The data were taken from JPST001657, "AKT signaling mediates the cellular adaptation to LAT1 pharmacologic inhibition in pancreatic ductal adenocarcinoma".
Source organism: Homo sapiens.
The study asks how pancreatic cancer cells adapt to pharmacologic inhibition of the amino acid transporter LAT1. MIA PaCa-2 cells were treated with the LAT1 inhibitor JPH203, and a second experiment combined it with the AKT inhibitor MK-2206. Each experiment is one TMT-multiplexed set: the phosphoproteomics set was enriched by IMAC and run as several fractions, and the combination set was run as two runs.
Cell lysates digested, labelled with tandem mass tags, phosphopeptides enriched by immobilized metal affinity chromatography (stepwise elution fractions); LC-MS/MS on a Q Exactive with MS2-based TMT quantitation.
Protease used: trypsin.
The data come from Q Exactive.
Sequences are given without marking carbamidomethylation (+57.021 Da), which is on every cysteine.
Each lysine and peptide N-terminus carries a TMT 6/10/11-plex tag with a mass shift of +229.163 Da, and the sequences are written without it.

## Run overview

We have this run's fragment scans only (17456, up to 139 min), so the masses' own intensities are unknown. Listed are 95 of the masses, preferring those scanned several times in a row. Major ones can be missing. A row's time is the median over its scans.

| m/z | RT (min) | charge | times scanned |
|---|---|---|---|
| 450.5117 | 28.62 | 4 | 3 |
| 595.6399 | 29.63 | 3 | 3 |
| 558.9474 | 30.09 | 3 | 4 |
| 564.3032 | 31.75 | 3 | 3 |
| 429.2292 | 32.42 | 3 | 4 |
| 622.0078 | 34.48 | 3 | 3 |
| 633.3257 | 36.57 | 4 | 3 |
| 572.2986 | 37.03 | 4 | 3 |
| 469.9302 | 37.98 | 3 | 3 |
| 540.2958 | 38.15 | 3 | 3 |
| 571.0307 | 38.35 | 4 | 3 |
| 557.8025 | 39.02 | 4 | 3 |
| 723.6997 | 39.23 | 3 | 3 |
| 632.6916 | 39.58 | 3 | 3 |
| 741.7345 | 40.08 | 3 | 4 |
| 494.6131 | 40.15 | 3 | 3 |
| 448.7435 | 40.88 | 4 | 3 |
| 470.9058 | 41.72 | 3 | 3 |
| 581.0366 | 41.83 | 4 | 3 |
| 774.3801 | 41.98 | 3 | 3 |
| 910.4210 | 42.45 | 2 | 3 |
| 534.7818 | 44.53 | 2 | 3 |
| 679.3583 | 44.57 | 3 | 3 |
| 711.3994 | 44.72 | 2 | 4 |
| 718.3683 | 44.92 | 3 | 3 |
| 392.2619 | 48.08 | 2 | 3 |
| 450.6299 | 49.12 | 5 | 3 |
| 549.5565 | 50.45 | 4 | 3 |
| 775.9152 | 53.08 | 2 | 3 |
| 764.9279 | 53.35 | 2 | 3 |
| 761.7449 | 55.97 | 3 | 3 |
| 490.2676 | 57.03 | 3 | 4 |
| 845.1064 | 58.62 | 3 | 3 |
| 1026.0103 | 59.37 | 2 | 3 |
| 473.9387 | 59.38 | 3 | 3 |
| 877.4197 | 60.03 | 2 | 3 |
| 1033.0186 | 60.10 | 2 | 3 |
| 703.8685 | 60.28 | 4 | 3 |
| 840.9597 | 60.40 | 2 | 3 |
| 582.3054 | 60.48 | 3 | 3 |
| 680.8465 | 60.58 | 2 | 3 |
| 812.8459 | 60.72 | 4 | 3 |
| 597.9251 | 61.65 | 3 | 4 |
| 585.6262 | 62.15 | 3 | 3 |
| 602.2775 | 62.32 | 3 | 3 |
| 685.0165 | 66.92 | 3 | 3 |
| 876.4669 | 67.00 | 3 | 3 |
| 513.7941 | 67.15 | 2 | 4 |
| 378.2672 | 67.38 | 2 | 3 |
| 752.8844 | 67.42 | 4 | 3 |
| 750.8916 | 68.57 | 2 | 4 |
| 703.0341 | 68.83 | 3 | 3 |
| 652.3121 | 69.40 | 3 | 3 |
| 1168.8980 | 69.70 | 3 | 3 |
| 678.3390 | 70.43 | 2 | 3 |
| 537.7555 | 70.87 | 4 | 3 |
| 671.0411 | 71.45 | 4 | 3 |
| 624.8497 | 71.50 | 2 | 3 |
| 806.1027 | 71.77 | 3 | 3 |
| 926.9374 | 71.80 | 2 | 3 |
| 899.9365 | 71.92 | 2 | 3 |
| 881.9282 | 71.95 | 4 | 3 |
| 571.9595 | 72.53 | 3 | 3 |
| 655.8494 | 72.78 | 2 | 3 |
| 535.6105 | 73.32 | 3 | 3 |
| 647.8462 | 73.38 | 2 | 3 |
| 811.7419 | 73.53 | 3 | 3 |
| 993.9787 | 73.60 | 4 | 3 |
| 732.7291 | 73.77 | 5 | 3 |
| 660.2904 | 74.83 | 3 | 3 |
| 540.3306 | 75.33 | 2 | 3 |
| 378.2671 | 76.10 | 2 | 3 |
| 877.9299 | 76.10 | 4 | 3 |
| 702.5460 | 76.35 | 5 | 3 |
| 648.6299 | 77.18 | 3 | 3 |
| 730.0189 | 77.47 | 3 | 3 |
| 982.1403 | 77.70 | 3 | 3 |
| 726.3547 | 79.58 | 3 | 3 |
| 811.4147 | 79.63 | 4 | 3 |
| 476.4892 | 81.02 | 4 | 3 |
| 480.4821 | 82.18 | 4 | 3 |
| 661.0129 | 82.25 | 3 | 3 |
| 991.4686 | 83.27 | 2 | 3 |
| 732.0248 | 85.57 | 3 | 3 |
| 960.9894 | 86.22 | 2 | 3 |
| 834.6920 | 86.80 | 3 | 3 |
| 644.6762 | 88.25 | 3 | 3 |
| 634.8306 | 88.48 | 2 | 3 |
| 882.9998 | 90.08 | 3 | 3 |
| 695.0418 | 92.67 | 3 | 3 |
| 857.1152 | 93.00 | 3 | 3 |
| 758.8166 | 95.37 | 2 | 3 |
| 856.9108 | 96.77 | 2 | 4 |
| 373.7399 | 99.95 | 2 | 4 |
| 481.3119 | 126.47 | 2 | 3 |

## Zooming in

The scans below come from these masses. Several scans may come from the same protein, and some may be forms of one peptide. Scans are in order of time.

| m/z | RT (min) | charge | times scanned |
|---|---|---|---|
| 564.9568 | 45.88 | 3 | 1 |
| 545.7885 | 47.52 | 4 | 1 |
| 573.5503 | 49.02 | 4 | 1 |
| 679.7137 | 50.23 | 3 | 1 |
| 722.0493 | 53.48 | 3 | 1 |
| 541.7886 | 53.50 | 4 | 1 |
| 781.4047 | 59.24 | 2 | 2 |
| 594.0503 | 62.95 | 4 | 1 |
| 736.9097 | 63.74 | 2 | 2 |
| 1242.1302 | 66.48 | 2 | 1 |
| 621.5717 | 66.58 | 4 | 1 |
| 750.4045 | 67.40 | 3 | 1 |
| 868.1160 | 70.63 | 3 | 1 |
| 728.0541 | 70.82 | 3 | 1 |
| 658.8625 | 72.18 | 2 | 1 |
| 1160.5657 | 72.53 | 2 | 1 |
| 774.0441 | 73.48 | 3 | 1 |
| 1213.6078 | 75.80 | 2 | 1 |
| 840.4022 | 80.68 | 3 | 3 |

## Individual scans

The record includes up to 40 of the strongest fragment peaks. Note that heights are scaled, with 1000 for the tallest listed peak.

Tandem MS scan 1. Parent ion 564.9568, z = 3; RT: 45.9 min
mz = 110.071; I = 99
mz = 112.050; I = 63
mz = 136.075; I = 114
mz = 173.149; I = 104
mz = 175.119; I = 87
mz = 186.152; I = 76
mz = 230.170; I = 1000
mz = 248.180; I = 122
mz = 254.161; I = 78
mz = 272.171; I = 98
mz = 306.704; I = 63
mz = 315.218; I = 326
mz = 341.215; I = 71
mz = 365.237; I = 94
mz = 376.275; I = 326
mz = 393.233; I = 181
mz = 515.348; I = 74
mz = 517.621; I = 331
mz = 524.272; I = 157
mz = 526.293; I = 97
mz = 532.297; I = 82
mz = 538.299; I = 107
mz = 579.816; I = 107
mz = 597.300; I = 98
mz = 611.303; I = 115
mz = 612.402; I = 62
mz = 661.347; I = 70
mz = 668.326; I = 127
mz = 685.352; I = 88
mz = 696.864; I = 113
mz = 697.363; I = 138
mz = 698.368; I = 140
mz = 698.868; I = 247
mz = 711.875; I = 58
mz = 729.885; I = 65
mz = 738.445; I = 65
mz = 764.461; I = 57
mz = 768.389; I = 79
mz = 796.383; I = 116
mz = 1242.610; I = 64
Peak identities: 136.075: imm Y, 230.170: tag ion, 306.704: y3-NH3 2+, 315.218: y3 2+, 365.237: a1, 376.275: y1, 393.233: b1, 515.348: y2-NH3, 524.272: b2, 532.297: precursor-H3PO4 3+, 611.303: b3, 612.402: y3-NH3, 668.326: b4, 768.389: a5, 796.383: b5
Ranked matches:
  YMSGQTS[Phospho]PRK - fairly confident, 85%
  YMSGQT[Phospho]SPRK - doubtful, 10%
These differ only in where the modification sits.

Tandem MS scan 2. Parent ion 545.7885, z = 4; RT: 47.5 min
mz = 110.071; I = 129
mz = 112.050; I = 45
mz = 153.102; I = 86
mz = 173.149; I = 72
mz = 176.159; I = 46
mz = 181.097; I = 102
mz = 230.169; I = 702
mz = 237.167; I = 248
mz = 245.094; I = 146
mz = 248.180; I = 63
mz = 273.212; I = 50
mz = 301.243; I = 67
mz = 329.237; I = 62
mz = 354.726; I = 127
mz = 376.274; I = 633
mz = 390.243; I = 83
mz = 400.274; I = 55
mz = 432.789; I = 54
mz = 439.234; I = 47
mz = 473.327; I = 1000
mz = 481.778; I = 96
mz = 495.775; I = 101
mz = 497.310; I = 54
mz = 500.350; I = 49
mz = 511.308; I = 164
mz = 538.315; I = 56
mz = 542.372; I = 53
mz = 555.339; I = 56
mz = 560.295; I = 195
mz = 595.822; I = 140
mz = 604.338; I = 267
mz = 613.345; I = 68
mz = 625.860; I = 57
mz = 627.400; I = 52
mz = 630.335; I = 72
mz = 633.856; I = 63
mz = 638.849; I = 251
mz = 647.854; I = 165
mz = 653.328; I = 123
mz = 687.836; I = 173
Peak identities: 230.169: tag ion, 237.167: y2 2+, 245.094: internal-PM[Oxidation], 354.726: b4-H3PO4 2+, 376.274: y1, 390.243: b5-H3PO4 2+, 439.234: b5 2+, 473.327: y2, 495.775: b6 2+, 511.308: b7-H3PO4 2+, 542.372: b2, 560.295: b7 2+, 604.338: b9-H3PO4 2+, 627.400: y4-CH4SO, 647.854: b10-H3PO4 2+, 653.328: b9 2+, 687.836: b10-H2O 2+
Ranked matches:
  RRPS[Phospho]ALEADSPM[Oxidation]APK - confident, 99%

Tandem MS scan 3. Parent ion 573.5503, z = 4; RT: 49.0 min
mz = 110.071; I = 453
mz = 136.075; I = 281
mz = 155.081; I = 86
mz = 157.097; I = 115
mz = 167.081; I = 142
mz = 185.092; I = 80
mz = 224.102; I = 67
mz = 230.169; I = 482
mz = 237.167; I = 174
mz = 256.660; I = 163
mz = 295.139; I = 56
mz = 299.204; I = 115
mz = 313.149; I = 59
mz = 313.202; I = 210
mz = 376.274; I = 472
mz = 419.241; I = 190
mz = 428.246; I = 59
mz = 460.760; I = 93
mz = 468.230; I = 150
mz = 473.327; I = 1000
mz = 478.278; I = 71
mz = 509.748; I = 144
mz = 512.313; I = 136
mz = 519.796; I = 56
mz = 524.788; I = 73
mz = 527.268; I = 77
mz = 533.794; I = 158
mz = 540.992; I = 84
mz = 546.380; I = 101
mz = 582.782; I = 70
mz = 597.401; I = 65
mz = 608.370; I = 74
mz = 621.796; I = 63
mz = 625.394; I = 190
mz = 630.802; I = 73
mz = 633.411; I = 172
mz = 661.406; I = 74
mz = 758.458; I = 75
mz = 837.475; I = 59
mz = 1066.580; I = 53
Peak identities: 155.081: internal-GP, 157.097: internal-PS-CO, 167.081: internal-PS-H2O, 185.092: internal-PS, 230.169: tag ion, 237.167: y2 2+, 256.660: b3-H3PO4 2+, 295.139: internal-QPS-H2O, 313.149: internal-QPS, 313.202: b4-H3PO4 2+, 376.274: y1, 419.241: b6-H3PO4 2+, 468.230: b6 2+, 473.327: y2, 509.748: b7-H2O 2+, 512.313: b3-H3PO4, 533.794: b8-H3PO4 2+, 582.782: b8 2+, 625.394: b4-H3PO4, 661.406: y4, 758.458: y5, 837.475: b6-H3PO4, 1066.580: b8-H3PO4
Ranked matches:
  RGS[Phospho]LPDTQPSQGPSTPK - confident, 99%

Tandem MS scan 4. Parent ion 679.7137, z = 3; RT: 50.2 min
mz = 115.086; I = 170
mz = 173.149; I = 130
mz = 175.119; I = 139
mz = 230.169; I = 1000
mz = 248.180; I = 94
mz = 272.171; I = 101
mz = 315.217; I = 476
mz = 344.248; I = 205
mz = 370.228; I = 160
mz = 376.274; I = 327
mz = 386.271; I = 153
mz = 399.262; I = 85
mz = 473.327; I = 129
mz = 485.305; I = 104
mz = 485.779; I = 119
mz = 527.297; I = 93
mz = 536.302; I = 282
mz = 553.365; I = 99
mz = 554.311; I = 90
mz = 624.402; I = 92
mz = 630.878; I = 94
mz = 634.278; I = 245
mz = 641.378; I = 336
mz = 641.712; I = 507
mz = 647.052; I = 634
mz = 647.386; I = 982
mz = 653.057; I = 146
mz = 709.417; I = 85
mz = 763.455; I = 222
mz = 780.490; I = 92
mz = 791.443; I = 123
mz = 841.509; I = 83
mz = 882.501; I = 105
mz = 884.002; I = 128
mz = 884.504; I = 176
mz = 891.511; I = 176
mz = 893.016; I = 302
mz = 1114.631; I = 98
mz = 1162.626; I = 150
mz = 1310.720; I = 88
Peak identities: 230.169: tag ion, 315.217: y3 2+, 376.274: y1, 386.271: b1, 399.262: y5-H3PO4 2+, 485.305: y7-H3PO4 2+, 485.779: b7 2+, 527.297: b8-H2O 2+, 536.302: b8 2+, 553.365: b3-NH3, 624.402: b4-NH3, 647.052: precursor-H3PO4 3+, 647.386: precursor-H3PO4 3+ isotope, 841.509: b6, 1310.720: b11-H3PO4
Ranked matches:
  RLAAAEETAVS[Phospho]PRK - fairly confident, 95%

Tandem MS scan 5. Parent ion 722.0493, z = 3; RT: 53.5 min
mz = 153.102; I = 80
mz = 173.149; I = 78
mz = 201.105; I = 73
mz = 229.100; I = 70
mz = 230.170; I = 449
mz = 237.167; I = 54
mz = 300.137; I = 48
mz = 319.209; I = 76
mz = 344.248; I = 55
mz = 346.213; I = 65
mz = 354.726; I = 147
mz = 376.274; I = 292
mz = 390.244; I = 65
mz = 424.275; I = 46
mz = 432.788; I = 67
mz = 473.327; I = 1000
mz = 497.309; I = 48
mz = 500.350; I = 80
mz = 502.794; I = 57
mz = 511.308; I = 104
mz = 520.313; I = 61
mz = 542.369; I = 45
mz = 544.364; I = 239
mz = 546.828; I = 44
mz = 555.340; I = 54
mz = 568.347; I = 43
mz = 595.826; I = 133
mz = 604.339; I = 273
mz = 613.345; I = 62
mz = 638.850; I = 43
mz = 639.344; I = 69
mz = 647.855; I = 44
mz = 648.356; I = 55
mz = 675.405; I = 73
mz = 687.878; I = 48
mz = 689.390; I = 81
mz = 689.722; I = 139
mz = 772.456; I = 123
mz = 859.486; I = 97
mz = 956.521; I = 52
Relative to scan 2, this peptide measures about 16.00 Da lighter. Shared peaks include scan 2's b2, y1, y2 and y2 2+.
Peak identities: 201.105: internal-PM-CO, 229.100: internal-PM, 230.170: tag ion, 237.167: y2 2+, 300.137: internal-PMA, 354.726: b4-H3PO4 2+, 376.274: y1, 390.244: b5-H3PO4 2+, 473.327: y2, 511.308: b7-H3PO4 2+, 542.369: b2, 544.364: y3, 546.828: b8-H3PO4 2+, 604.339: b9-H3PO4 2+, 647.855: b10-H3PO4 2+, 648.356: b10-H3PO4 2+ isotope, 675.405: y4, 689.390: precursor-H3PO4 3+, 689.722: precursor-H3PO4 3+ isotope, 772.456: y5, 859.486: y6
Ranked matches:
  RRPS[Phospho]ALEADSPMAPK - confident, 99%

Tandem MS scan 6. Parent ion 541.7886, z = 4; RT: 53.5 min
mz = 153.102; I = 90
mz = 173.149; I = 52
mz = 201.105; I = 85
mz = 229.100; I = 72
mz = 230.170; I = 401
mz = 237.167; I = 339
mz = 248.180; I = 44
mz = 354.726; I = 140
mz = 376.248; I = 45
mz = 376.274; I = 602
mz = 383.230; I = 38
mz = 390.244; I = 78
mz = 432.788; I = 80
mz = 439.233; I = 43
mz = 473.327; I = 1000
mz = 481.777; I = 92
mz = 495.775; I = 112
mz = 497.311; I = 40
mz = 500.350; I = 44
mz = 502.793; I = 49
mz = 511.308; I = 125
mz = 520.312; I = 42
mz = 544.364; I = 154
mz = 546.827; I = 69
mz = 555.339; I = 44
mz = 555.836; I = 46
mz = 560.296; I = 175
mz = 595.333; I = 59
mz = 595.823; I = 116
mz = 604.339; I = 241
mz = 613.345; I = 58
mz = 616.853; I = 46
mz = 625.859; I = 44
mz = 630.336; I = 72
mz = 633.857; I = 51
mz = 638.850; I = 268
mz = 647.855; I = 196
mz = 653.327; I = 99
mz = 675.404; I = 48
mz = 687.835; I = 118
Same neutral mass as scan 5, at another charge and at about the same time. Shared peaks include scan 5's y1, y2, y2 2+, y3 and y4.
Peak identities: 201.105: internal-PM-CO, 229.100: internal-PM, 230.170: tag ion, 237.167: y2 2+, 354.726: b4-H3PO4 2+, 376.274: y1, 390.244: b5-H3PO4 2+, 439.233: b5 2+, 473.327: y2, 495.775: b6 2+, 511.308: b7-H3PO4 2+, 544.364: y3, 546.827: b8-H3PO4 2+, 560.296: b7 2+, 604.339: b9-H3PO4 2+, 647.855: b10-H3PO4 2+, 653.327: b9 2+, 675.404: y4, 687.835: b10-H2O 2+
Ranked matches:
  RRPS[Phospho]ALEADSPMAPK - confident, 99%

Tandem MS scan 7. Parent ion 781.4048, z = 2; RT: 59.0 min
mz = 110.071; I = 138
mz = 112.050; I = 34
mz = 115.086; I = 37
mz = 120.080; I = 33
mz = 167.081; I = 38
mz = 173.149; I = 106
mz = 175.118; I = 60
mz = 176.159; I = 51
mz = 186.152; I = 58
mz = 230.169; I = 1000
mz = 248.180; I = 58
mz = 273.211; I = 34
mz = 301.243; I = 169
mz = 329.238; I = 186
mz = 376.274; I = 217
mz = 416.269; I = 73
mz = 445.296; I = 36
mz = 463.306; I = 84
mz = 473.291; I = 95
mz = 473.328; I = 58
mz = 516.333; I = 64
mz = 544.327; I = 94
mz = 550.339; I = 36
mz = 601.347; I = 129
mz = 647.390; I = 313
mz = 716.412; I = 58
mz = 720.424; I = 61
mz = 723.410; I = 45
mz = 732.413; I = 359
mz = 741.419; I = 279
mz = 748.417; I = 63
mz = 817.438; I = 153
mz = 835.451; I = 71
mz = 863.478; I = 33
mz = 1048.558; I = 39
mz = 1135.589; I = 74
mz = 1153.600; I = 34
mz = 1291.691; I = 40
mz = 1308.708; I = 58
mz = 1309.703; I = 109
Peak identities: 120.080: imm F, 230.169: tag ion, 301.243: a1, 329.238: b1, 376.274: y1, 416.269: b2, 445.296: a3, 463.306: y2, 473.291: b3, 516.333: a4, 544.327: b4, 550.339: y3, 601.347: b5, 647.390: y4, 716.412: y5-H3PO4, 720.424: a6, 732.413: precursor-H3PO4 2+, 748.417: b6, 817.438: b7-H3PO4, 863.478: y6-H3PO4, 1048.558: y9-H3PO4, 1135.589: y10-H3PO4
Ranked matches:
  VSGAGFS[Phospho]PSSK - confident, 99%

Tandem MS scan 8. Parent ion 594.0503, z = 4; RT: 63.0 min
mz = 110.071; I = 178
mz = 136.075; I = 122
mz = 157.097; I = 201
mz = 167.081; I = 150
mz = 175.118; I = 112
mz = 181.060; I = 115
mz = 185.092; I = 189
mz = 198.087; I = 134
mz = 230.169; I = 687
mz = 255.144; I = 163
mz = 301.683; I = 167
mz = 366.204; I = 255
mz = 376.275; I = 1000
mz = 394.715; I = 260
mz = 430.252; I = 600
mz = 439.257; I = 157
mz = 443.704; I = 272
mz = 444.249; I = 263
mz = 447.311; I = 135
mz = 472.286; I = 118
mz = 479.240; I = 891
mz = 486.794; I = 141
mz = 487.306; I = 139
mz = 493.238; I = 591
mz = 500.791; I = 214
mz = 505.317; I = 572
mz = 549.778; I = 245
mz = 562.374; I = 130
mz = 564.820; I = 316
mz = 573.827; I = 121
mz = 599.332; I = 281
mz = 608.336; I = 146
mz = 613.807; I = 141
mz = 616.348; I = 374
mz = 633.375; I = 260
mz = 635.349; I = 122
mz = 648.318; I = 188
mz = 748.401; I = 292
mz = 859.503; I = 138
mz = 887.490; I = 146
Peak identities: 157.097: internal-GV, 167.081: internal-SP-H2O, 185.092: internal-SP, 230.169: tag ion, 301.683: b3-H3PO4 2+, 366.204: b4-H3PO4 2+, 376.275: y1, 394.715: b5-H3PO4 2+, 443.704: b5 2+, 444.249: b6-H3PO4 2+, 487.306: y2-H2O, 493.238: b6 2+, 500.791: b7-H3PO4 2+, 505.317: y2, 549.778: b7 2+, 564.820: b8-H3PO4 2+, 608.336: b9-H3PO4 2+, 613.807: b8 2+, 616.348: y3-NH3, 633.375: y3, 648.318: b9-H2O 2+, 748.401: y4, 887.490: b6-H3PO4
Ranked matches:
  RFS[Phospho]EGVLQSPSQDQEK - confident, 99%

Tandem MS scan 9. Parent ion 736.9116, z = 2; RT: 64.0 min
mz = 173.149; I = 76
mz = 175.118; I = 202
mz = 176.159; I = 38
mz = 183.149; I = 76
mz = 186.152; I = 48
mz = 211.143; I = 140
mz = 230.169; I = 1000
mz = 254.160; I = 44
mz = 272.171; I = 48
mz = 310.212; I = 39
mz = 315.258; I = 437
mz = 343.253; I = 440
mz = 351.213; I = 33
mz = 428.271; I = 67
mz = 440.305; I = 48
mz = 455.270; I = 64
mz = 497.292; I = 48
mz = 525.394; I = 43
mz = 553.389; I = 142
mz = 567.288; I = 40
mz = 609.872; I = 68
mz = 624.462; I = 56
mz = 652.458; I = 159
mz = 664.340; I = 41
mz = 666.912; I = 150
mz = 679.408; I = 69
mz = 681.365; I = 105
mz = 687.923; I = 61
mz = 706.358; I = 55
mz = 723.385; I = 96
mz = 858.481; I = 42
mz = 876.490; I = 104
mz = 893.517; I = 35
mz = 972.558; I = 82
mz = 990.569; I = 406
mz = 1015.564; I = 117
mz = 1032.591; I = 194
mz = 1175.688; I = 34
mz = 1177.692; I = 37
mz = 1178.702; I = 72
Peak identities: 175.118: y1, 230.169: tag ion, 310.212: internal-PLV, 315.258: a1, 343.253: b1, 428.271: y3, 440.305: b2, 497.292: y4-H3PO4, 525.394: a3, 553.389: b3, 624.462: a4, 652.458: b4, 687.923: precursor-H3PO4 2+, 723.385: y6-H3PO4, 1032.591: y9-H3PO4
Ranked matches:
  LPLVPES[Phospho]PRR - confident, 98%

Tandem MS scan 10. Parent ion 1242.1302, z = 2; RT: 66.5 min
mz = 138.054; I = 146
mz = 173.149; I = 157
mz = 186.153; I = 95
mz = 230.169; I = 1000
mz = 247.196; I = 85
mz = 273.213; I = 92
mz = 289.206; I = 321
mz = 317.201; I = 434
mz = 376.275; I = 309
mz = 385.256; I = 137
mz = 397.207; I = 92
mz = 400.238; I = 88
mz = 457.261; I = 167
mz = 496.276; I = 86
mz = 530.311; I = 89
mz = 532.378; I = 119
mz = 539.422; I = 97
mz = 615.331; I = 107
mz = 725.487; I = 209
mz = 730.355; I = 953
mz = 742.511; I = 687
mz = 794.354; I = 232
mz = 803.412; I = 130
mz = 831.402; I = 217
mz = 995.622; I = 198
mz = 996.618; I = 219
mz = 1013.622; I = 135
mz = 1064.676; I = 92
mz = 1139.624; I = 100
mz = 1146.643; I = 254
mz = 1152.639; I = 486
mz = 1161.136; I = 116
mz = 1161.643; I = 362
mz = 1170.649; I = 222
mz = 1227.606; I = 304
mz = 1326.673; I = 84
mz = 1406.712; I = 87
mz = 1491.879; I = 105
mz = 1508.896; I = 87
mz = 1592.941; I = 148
Peak identities: 230.169: tag ion, 289.206: a1, 317.201: b1, 376.275: y1, 397.207: internal-PGLE, 400.238: b2-CH4SO, 457.261: b3-CH4SO, 496.276: internal-PGLEV, 532.378: y2, 615.331: b5-CH4SO, 725.487: y4-NH3, 730.355: b6-CH4SO, 742.511: y4, 794.354: b6, 995.622: y7-H2O, 996.618: y7-H2O isotope, 1013.622: y7, 1491.879: y12-NH3, 1508.896: y12
Ranked matches:
  SM[Oxidation]GTGDT[Phospho]PGLEVPSSPLRK - fairly confident, 85%

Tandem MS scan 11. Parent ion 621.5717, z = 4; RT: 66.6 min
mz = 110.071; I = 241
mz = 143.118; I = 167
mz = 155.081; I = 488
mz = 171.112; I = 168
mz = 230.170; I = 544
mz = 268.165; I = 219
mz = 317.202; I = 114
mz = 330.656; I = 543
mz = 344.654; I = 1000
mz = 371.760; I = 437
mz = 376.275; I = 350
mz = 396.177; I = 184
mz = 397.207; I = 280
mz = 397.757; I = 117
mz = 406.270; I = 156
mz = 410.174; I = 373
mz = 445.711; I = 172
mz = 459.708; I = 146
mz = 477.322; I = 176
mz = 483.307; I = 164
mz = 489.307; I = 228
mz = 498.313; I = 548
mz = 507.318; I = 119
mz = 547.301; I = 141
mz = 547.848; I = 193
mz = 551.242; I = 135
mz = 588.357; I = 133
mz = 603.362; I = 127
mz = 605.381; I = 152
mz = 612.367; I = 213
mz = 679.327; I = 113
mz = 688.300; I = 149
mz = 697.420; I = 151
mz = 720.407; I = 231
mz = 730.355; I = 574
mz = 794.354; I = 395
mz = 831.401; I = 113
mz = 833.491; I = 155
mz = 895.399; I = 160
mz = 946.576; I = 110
Same neutral mass as scan 10, at another charge and at about the same time. A modification may sit on another residue here, which would move the fragments between the two sites. Recurring here: that scan's b1, b6 and y1.
Peak identities: 230.170: tag ion, 268.165: internal-PGL, 317.202: b1, 371.760: y4 2+, 376.275: y1, 397.207: internal-PGLE, 406.270: y5-H3PO4 2+, 498.313: y7-H3PO4 2+, 547.301: y7 2+, 547.848: y8-H3PO4 2+, 612.367: y9-H3PO4 2+, 679.327: b5, 697.420: y11-H3PO4 2+, 730.355: b6-CH4SO, 794.354: b6, 831.401: b7-CH4SO, 895.399: b7
Ranked matches:
  SM[Oxidation]GTGDTPGLEVPSS[Phospho]PLRK - fairly confident, 95%

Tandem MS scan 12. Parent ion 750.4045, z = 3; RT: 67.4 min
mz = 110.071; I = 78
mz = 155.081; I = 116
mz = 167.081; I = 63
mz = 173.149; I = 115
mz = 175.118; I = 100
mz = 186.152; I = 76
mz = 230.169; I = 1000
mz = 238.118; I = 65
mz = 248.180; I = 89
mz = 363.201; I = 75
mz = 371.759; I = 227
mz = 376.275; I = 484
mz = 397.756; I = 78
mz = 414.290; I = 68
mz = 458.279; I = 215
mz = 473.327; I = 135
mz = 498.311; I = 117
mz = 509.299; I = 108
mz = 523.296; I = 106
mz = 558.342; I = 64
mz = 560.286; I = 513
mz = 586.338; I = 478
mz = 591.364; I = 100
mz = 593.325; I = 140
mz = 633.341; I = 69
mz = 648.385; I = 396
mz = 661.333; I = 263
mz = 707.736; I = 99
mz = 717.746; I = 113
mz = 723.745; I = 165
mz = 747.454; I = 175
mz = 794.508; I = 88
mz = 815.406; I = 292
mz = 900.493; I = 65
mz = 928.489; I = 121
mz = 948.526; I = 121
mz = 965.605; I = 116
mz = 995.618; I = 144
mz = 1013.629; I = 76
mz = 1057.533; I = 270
Against scan 11, this peptide measures about 234.07 Da lighter. Shared peaks include scan 11's y1 and y4 2+. Moved by the same mass: scan 11's b6 to 560.286 (b4 here), b7 to 661.333 (b5 here).
Peak identities: 230.169: tag ion, 371.759: y4 2+, 376.275: y1, 498.311: y7-H3PO4 2+, 560.286: b4, 593.325: internal-PGLEVP, 633.341: a5, 661.333: b5, 717.746: precursor-H3PO4 3+, 815.406: b7, 900.493: a8, 928.489: b8, 995.618: y7-H3PO4, 1057.533: b9
Ranked matches:
  GTGDTPGLEVPSS[Phospho]PLRK - leaning, 80%
  GTGDTPGLEVPS[Phospho]SPLRK - doubtful, 20%
These differ only in where the modification sits.

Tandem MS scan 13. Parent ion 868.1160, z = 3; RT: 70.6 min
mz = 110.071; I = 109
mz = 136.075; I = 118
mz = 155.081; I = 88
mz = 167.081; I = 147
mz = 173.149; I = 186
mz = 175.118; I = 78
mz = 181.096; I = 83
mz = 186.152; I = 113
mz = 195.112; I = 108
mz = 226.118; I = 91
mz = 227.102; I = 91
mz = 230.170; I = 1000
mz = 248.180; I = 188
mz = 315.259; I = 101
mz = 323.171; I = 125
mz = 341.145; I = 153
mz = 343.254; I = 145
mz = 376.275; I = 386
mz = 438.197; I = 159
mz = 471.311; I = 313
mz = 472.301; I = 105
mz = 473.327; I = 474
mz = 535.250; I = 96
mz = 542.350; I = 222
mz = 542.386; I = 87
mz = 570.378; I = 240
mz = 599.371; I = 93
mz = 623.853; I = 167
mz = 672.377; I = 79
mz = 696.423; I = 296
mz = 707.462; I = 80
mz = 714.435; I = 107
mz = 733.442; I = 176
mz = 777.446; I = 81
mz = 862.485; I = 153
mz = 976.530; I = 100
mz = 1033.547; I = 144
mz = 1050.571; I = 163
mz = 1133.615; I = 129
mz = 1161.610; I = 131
Peak identities: 136.075: imm Y, 155.081: internal-PG, 195.112: internal-PP, 226.118: internal-QP, 230.170: tag ion, 315.259: a1, 323.171: internal-QPP, 341.145: internal-PQD, 343.254: b1, 376.275: y1, 438.197: internal-PPQD, 471.311: b2, 473.327: y2, 535.250: internal-PPPQD, 542.350: y3-H3PO4, 542.386: a3, 570.378: b3, 599.371: y4-H3PO4, 623.853: y10-H3PO4 2+, 672.377: y11-H3PO4 2+, 696.423: y5-H3PO4, 733.442: b4, 862.485: b5, 976.530: b7, 1033.547: b8, 1133.615: a9, 1161.610: b9
Ranked matches:
  LQVYEGGGQPPPQDLPGS[Phospho]PK - confident, 99%

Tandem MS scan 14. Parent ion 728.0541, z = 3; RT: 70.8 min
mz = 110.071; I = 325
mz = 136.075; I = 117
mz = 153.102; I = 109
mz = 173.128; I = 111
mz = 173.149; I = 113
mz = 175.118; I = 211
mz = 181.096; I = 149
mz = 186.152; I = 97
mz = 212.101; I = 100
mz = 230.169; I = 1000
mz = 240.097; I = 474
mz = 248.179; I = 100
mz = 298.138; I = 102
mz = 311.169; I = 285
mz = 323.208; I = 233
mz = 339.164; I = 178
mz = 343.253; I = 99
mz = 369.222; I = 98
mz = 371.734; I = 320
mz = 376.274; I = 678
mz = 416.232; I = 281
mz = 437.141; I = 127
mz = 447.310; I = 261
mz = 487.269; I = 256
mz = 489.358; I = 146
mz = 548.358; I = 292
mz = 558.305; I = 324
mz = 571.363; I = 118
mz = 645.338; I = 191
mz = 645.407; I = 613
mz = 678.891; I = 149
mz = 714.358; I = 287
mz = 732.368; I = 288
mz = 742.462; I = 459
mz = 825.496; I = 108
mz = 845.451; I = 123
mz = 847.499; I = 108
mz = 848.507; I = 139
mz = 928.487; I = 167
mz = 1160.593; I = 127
Peak identities: 230.169: tag ion, 323.208: y4 2+, 371.734: y5 2+, 376.274: y1, 416.232: b2, 447.310: y2, 487.269: b3, 548.358: y3, 558.305: b4, 645.338: b5, 645.407: y4, 714.358: b6-H2O, 732.368: b6, 742.462: y5, 825.496: y6-H3PO4, 845.451: b7, 928.487: b8-H2O, 1160.593: b10
Ranked matches:
  ADAASSLTVDVT[Phospho]PPTAK - confident, 98%

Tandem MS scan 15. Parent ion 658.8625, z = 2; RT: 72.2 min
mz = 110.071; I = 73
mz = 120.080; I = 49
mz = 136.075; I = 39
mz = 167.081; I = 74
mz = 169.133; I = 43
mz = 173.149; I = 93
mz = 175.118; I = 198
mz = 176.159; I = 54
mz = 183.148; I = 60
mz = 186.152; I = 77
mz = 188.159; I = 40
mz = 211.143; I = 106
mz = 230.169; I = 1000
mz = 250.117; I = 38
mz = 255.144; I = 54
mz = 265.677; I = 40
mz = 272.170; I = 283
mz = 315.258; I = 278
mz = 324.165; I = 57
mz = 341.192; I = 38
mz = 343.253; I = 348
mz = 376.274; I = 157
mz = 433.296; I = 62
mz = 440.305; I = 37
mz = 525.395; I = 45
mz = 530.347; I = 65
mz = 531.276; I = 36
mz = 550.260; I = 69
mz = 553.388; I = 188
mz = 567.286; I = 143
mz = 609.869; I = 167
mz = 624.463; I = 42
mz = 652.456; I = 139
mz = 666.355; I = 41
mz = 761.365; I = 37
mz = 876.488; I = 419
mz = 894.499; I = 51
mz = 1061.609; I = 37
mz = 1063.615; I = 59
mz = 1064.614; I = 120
Compared with scan 9, this peptide measures about 156.10 Da lighter. Shared peaks include that scan's b1, b2, b3, b4 and y1. Moved by the same mass: that scan's y3 to 272.170 (y2 here).
Peak identities: 175.118: y1, 183.148: internal-PL-CO, 211.143: internal-PL, 230.169: tag ion, 255.144: y2-NH3, 272.170: y2, 315.258: a1, 341.192: y3-H3PO4, 343.253: b1, 440.305: b2, 525.395: a3, 553.388: b3, 567.286: y5-H3PO4, 609.869: precursor-H3PO4 2+, 624.463: a4, 652.456: b4, 666.355: y6-H3PO4, 876.488: y8-H3PO4
Ranked matches:
  LPLVPES[Phospho]PR - confident, 99%

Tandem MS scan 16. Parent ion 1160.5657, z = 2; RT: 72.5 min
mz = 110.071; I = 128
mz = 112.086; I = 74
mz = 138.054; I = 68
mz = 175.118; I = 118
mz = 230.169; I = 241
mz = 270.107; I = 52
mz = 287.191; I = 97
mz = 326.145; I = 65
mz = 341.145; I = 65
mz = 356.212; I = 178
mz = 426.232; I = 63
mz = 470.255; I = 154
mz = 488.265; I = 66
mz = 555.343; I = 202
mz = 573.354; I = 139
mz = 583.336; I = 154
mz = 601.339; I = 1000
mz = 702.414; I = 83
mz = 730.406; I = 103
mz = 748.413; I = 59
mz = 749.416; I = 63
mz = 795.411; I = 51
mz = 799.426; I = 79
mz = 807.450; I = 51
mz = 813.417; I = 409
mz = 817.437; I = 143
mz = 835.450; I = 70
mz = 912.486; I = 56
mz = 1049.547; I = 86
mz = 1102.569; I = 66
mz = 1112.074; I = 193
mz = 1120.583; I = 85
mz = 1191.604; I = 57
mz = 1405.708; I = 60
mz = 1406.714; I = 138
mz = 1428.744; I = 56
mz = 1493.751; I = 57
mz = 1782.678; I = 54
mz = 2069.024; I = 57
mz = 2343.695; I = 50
Peak identities: 110.071: imm H, 112.086: imm R-NH3, 175.118: y1, 230.169: tag ion, 270.107: internal-PDG, 287.191: b1, 341.145: internal-PDGA, 356.212: b2-H3PO4, 470.255: b4-H3PO4, 583.336: b5-H3PO4, 601.339: y6, 730.406: b6-H3PO4, 795.411: y8-H2O, 813.417: y8, 817.437: b7-H3PO4, 912.486: y9, 1049.547: y10, 1102.569: b10-H3PO4, 1120.583: y11, 1405.708: y14
Ranked matches:
  GS[Phospho]GGLFSPSTAHVPDGALGQR - fairly confident, 85%
  GSGGLFS[Phospho]PSTAHVPDGALGQR - doubtful, 10%
These differ only in where the modification sits.

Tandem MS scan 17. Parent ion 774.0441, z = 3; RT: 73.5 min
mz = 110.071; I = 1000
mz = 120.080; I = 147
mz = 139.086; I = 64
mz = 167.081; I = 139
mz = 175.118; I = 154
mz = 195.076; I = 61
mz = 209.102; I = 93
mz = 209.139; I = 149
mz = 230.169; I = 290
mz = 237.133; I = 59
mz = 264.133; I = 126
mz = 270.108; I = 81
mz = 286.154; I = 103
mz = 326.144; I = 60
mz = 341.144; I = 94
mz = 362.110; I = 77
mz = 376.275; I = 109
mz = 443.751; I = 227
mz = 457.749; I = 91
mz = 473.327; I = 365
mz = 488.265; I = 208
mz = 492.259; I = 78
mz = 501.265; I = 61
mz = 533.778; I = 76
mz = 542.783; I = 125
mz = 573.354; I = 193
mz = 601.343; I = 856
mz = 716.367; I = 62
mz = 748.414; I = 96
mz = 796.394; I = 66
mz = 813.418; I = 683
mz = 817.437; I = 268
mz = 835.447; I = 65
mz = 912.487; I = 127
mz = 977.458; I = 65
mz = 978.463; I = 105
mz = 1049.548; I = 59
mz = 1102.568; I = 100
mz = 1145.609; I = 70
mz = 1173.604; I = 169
Peak identities: 110.071: imm H, 120.080: imm F, 175.118: y1, 209.102: internal-AH, 209.139: internal-HV-CO, 230.169: tag ion, 237.133: internal-HV, 270.108: internal-PDG, 286.154: y2-NH3, 341.144: internal-PDGA, 488.265: b4, 573.354: a5, 601.343: b5, 716.367: y7, 748.414: b6, 796.394: y8-NH3, 813.418: y8, 817.437: b7-H3PO4, 912.487: y9, 1049.548: y10, 1102.568: b10-H3PO4, 1173.604: b11-H3PO4
Ranked matches:
  GSGGLFS[Phospho]PSTAHVPDGALGQR - tentative, 50%
  GSGGLFSPS[Phospho]TAHVPDGALGQR - tentative, 40%
  GSGGLFSPST[Phospho]AHVPDGALGQR - doubtful, 10%
These differ only in where the modification sits.

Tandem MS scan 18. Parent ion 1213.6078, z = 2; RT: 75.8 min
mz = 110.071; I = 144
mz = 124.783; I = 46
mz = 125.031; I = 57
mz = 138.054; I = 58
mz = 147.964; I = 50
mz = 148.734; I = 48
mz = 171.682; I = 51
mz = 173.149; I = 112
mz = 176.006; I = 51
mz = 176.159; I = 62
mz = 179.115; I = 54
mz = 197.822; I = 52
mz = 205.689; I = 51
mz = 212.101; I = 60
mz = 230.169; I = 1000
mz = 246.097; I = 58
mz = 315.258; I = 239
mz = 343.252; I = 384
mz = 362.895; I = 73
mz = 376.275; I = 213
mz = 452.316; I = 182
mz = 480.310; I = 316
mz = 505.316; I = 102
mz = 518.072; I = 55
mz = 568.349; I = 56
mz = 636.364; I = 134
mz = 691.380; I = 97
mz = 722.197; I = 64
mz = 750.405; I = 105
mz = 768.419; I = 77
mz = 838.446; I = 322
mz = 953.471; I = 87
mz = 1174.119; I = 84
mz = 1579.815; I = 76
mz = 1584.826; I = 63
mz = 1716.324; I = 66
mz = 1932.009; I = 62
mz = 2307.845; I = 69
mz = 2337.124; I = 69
Peak identities: 110.071: imm H, 212.101: internal-NP, 230.169: tag ion, 315.258: a1, 343.252: b1, 376.275: y1, 452.316: a2, 480.310: b2, 505.316: y2, 636.364: b4-H2O, 691.380: y4, 750.405: b5-H2O, 768.419: b5, 838.446: y5, 953.471: y6
Ranked matches:
  LHSSNPNLS[Phospho]TLDFGEEK - tentative, 55%
  LHSSNPNLST[Phospho]LDFGEEK - doubtful, 35%
  LHSS[Phospho]NPNLSTLDFGEEK - doubtful, 5%
These differ only in where the modification sits.

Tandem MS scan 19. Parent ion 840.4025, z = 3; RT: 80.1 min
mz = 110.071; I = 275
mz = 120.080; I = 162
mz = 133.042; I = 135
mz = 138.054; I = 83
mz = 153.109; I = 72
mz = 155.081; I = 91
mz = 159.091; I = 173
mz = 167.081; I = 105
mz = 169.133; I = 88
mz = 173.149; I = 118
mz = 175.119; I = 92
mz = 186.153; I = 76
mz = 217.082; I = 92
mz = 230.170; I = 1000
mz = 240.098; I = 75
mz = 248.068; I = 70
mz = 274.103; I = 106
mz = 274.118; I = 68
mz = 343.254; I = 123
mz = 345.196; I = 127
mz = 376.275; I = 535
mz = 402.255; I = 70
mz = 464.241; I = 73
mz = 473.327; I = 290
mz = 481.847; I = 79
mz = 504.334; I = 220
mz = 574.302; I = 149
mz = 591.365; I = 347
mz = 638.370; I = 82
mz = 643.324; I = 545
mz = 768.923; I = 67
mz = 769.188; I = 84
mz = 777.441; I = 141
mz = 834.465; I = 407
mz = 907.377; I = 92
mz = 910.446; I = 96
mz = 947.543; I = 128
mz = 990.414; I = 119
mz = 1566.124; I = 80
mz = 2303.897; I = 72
Peak identities: 133.042: imm C(cam), 159.091: imm W, 217.082: internal-SE, 230.170: tag ion, 248.068: internal-CS, 274.103: internal-SEG, 274.118: internal-WS, 345.196: b1, 376.275: y1, 504.334: y2, 574.302: b3, 591.365: y3, 643.324: b4-H3PO4, 777.441: y4, 834.465: y5, 907.377: b6-H2O, 947.543: y6
Ranked matches:
  DTQS[Phospho]PSTCSEGLLGWSQK - fairly confident, 95%

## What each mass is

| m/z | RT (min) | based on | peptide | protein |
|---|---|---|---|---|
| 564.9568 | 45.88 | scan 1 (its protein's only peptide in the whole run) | YMSGQTS[Phospho]PRK (site uncertain) | RABGEF1 (rests on one peptide) |
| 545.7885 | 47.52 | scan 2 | RRPS[Phospho]ALEADSPM[Oxidation]APK | KIF18B |
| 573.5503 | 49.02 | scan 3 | RGS[Phospho]LPDTQPSQGPSTPK | KIF18B |
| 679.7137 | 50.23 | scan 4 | RLAAAEETAVS[Phospho]PRK | PAXX |
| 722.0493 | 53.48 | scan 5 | RRPS[Phospho]ALEADSPMAPK | KIF18B |
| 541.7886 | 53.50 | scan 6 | RRPS[Phospho]ALEADSPMAPK | KIF18B |
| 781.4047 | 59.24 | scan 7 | VSGAGFS[Phospho]PSSK | TNKS1BP1 |
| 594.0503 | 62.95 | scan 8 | RFS[Phospho]EGVLQSPSQDQEK | TNKS1BP1 |
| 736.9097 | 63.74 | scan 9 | LPLVPES[Phospho]PRR | ZC3HC1 |
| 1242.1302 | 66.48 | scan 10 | SM[Oxidation]GTGDT[Phospho]PGLEVPSSPLRK | ZC3HC1 |
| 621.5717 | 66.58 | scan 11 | SM[Oxidation]GTGDTPGLEVPSS[Phospho]PLRK | ZC3HC1 |
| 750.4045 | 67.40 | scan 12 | GTGDTPGLEVPSS[Phospho]PLRK (site uncertain) | ZC3HC1 |
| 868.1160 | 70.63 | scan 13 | LQVYEGGGQPPPQDLPGS[Phospho]PK | KIF18B |
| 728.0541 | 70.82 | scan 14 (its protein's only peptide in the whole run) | ADAASSLTVDVT[Phospho]PPTAK | GORASP2 (rests on one peptide) |
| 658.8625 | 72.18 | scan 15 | LPLVPES[Phospho]PR | ZC3HC1 |
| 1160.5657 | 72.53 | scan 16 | GS[Phospho]GGLFSPSTAHVPDGALGQR (site uncertain) | TNKS1BP1 |
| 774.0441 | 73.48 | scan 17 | GSGGLFS[Phospho]PSTAHVPDGALGQR (site uncertain) | TNKS1BP1 |
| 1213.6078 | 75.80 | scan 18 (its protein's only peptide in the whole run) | LHSSNPNLS[Phospho]TLDFGEEK (site uncertain) | OSBPL3 (rests on one peptide) |
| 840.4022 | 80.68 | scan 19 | DTQS[Phospho]PSTCSEGLLGWSQK | TNKS1BP1 |

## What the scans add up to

- Scans 2, 3, 5, 6 and 13: 3 peptides of Kinesin-like protein KIF18B (KIF18B, Q86Y91). These scans cover residues 387-406, 630-644 and 660-676 of its 852 residues.
- Scans 7, 8, 16, 17 and 19: 4 peptides of 182 kDa tankyrase-1-binding protein (TNKS1BP1, Q9C0C2). These scans cover residues 427-442, 709-726, 1023-1043 and 1132-1142 of its 1729 residues.
- Scans 9, 10, 11, 12 and 15: 4 peptides of Zinc finger C3HC-type protein 1 (ZC3HC1, Q86WB0). These scans cover residues 315-324 and 381-399 of its 502 residues.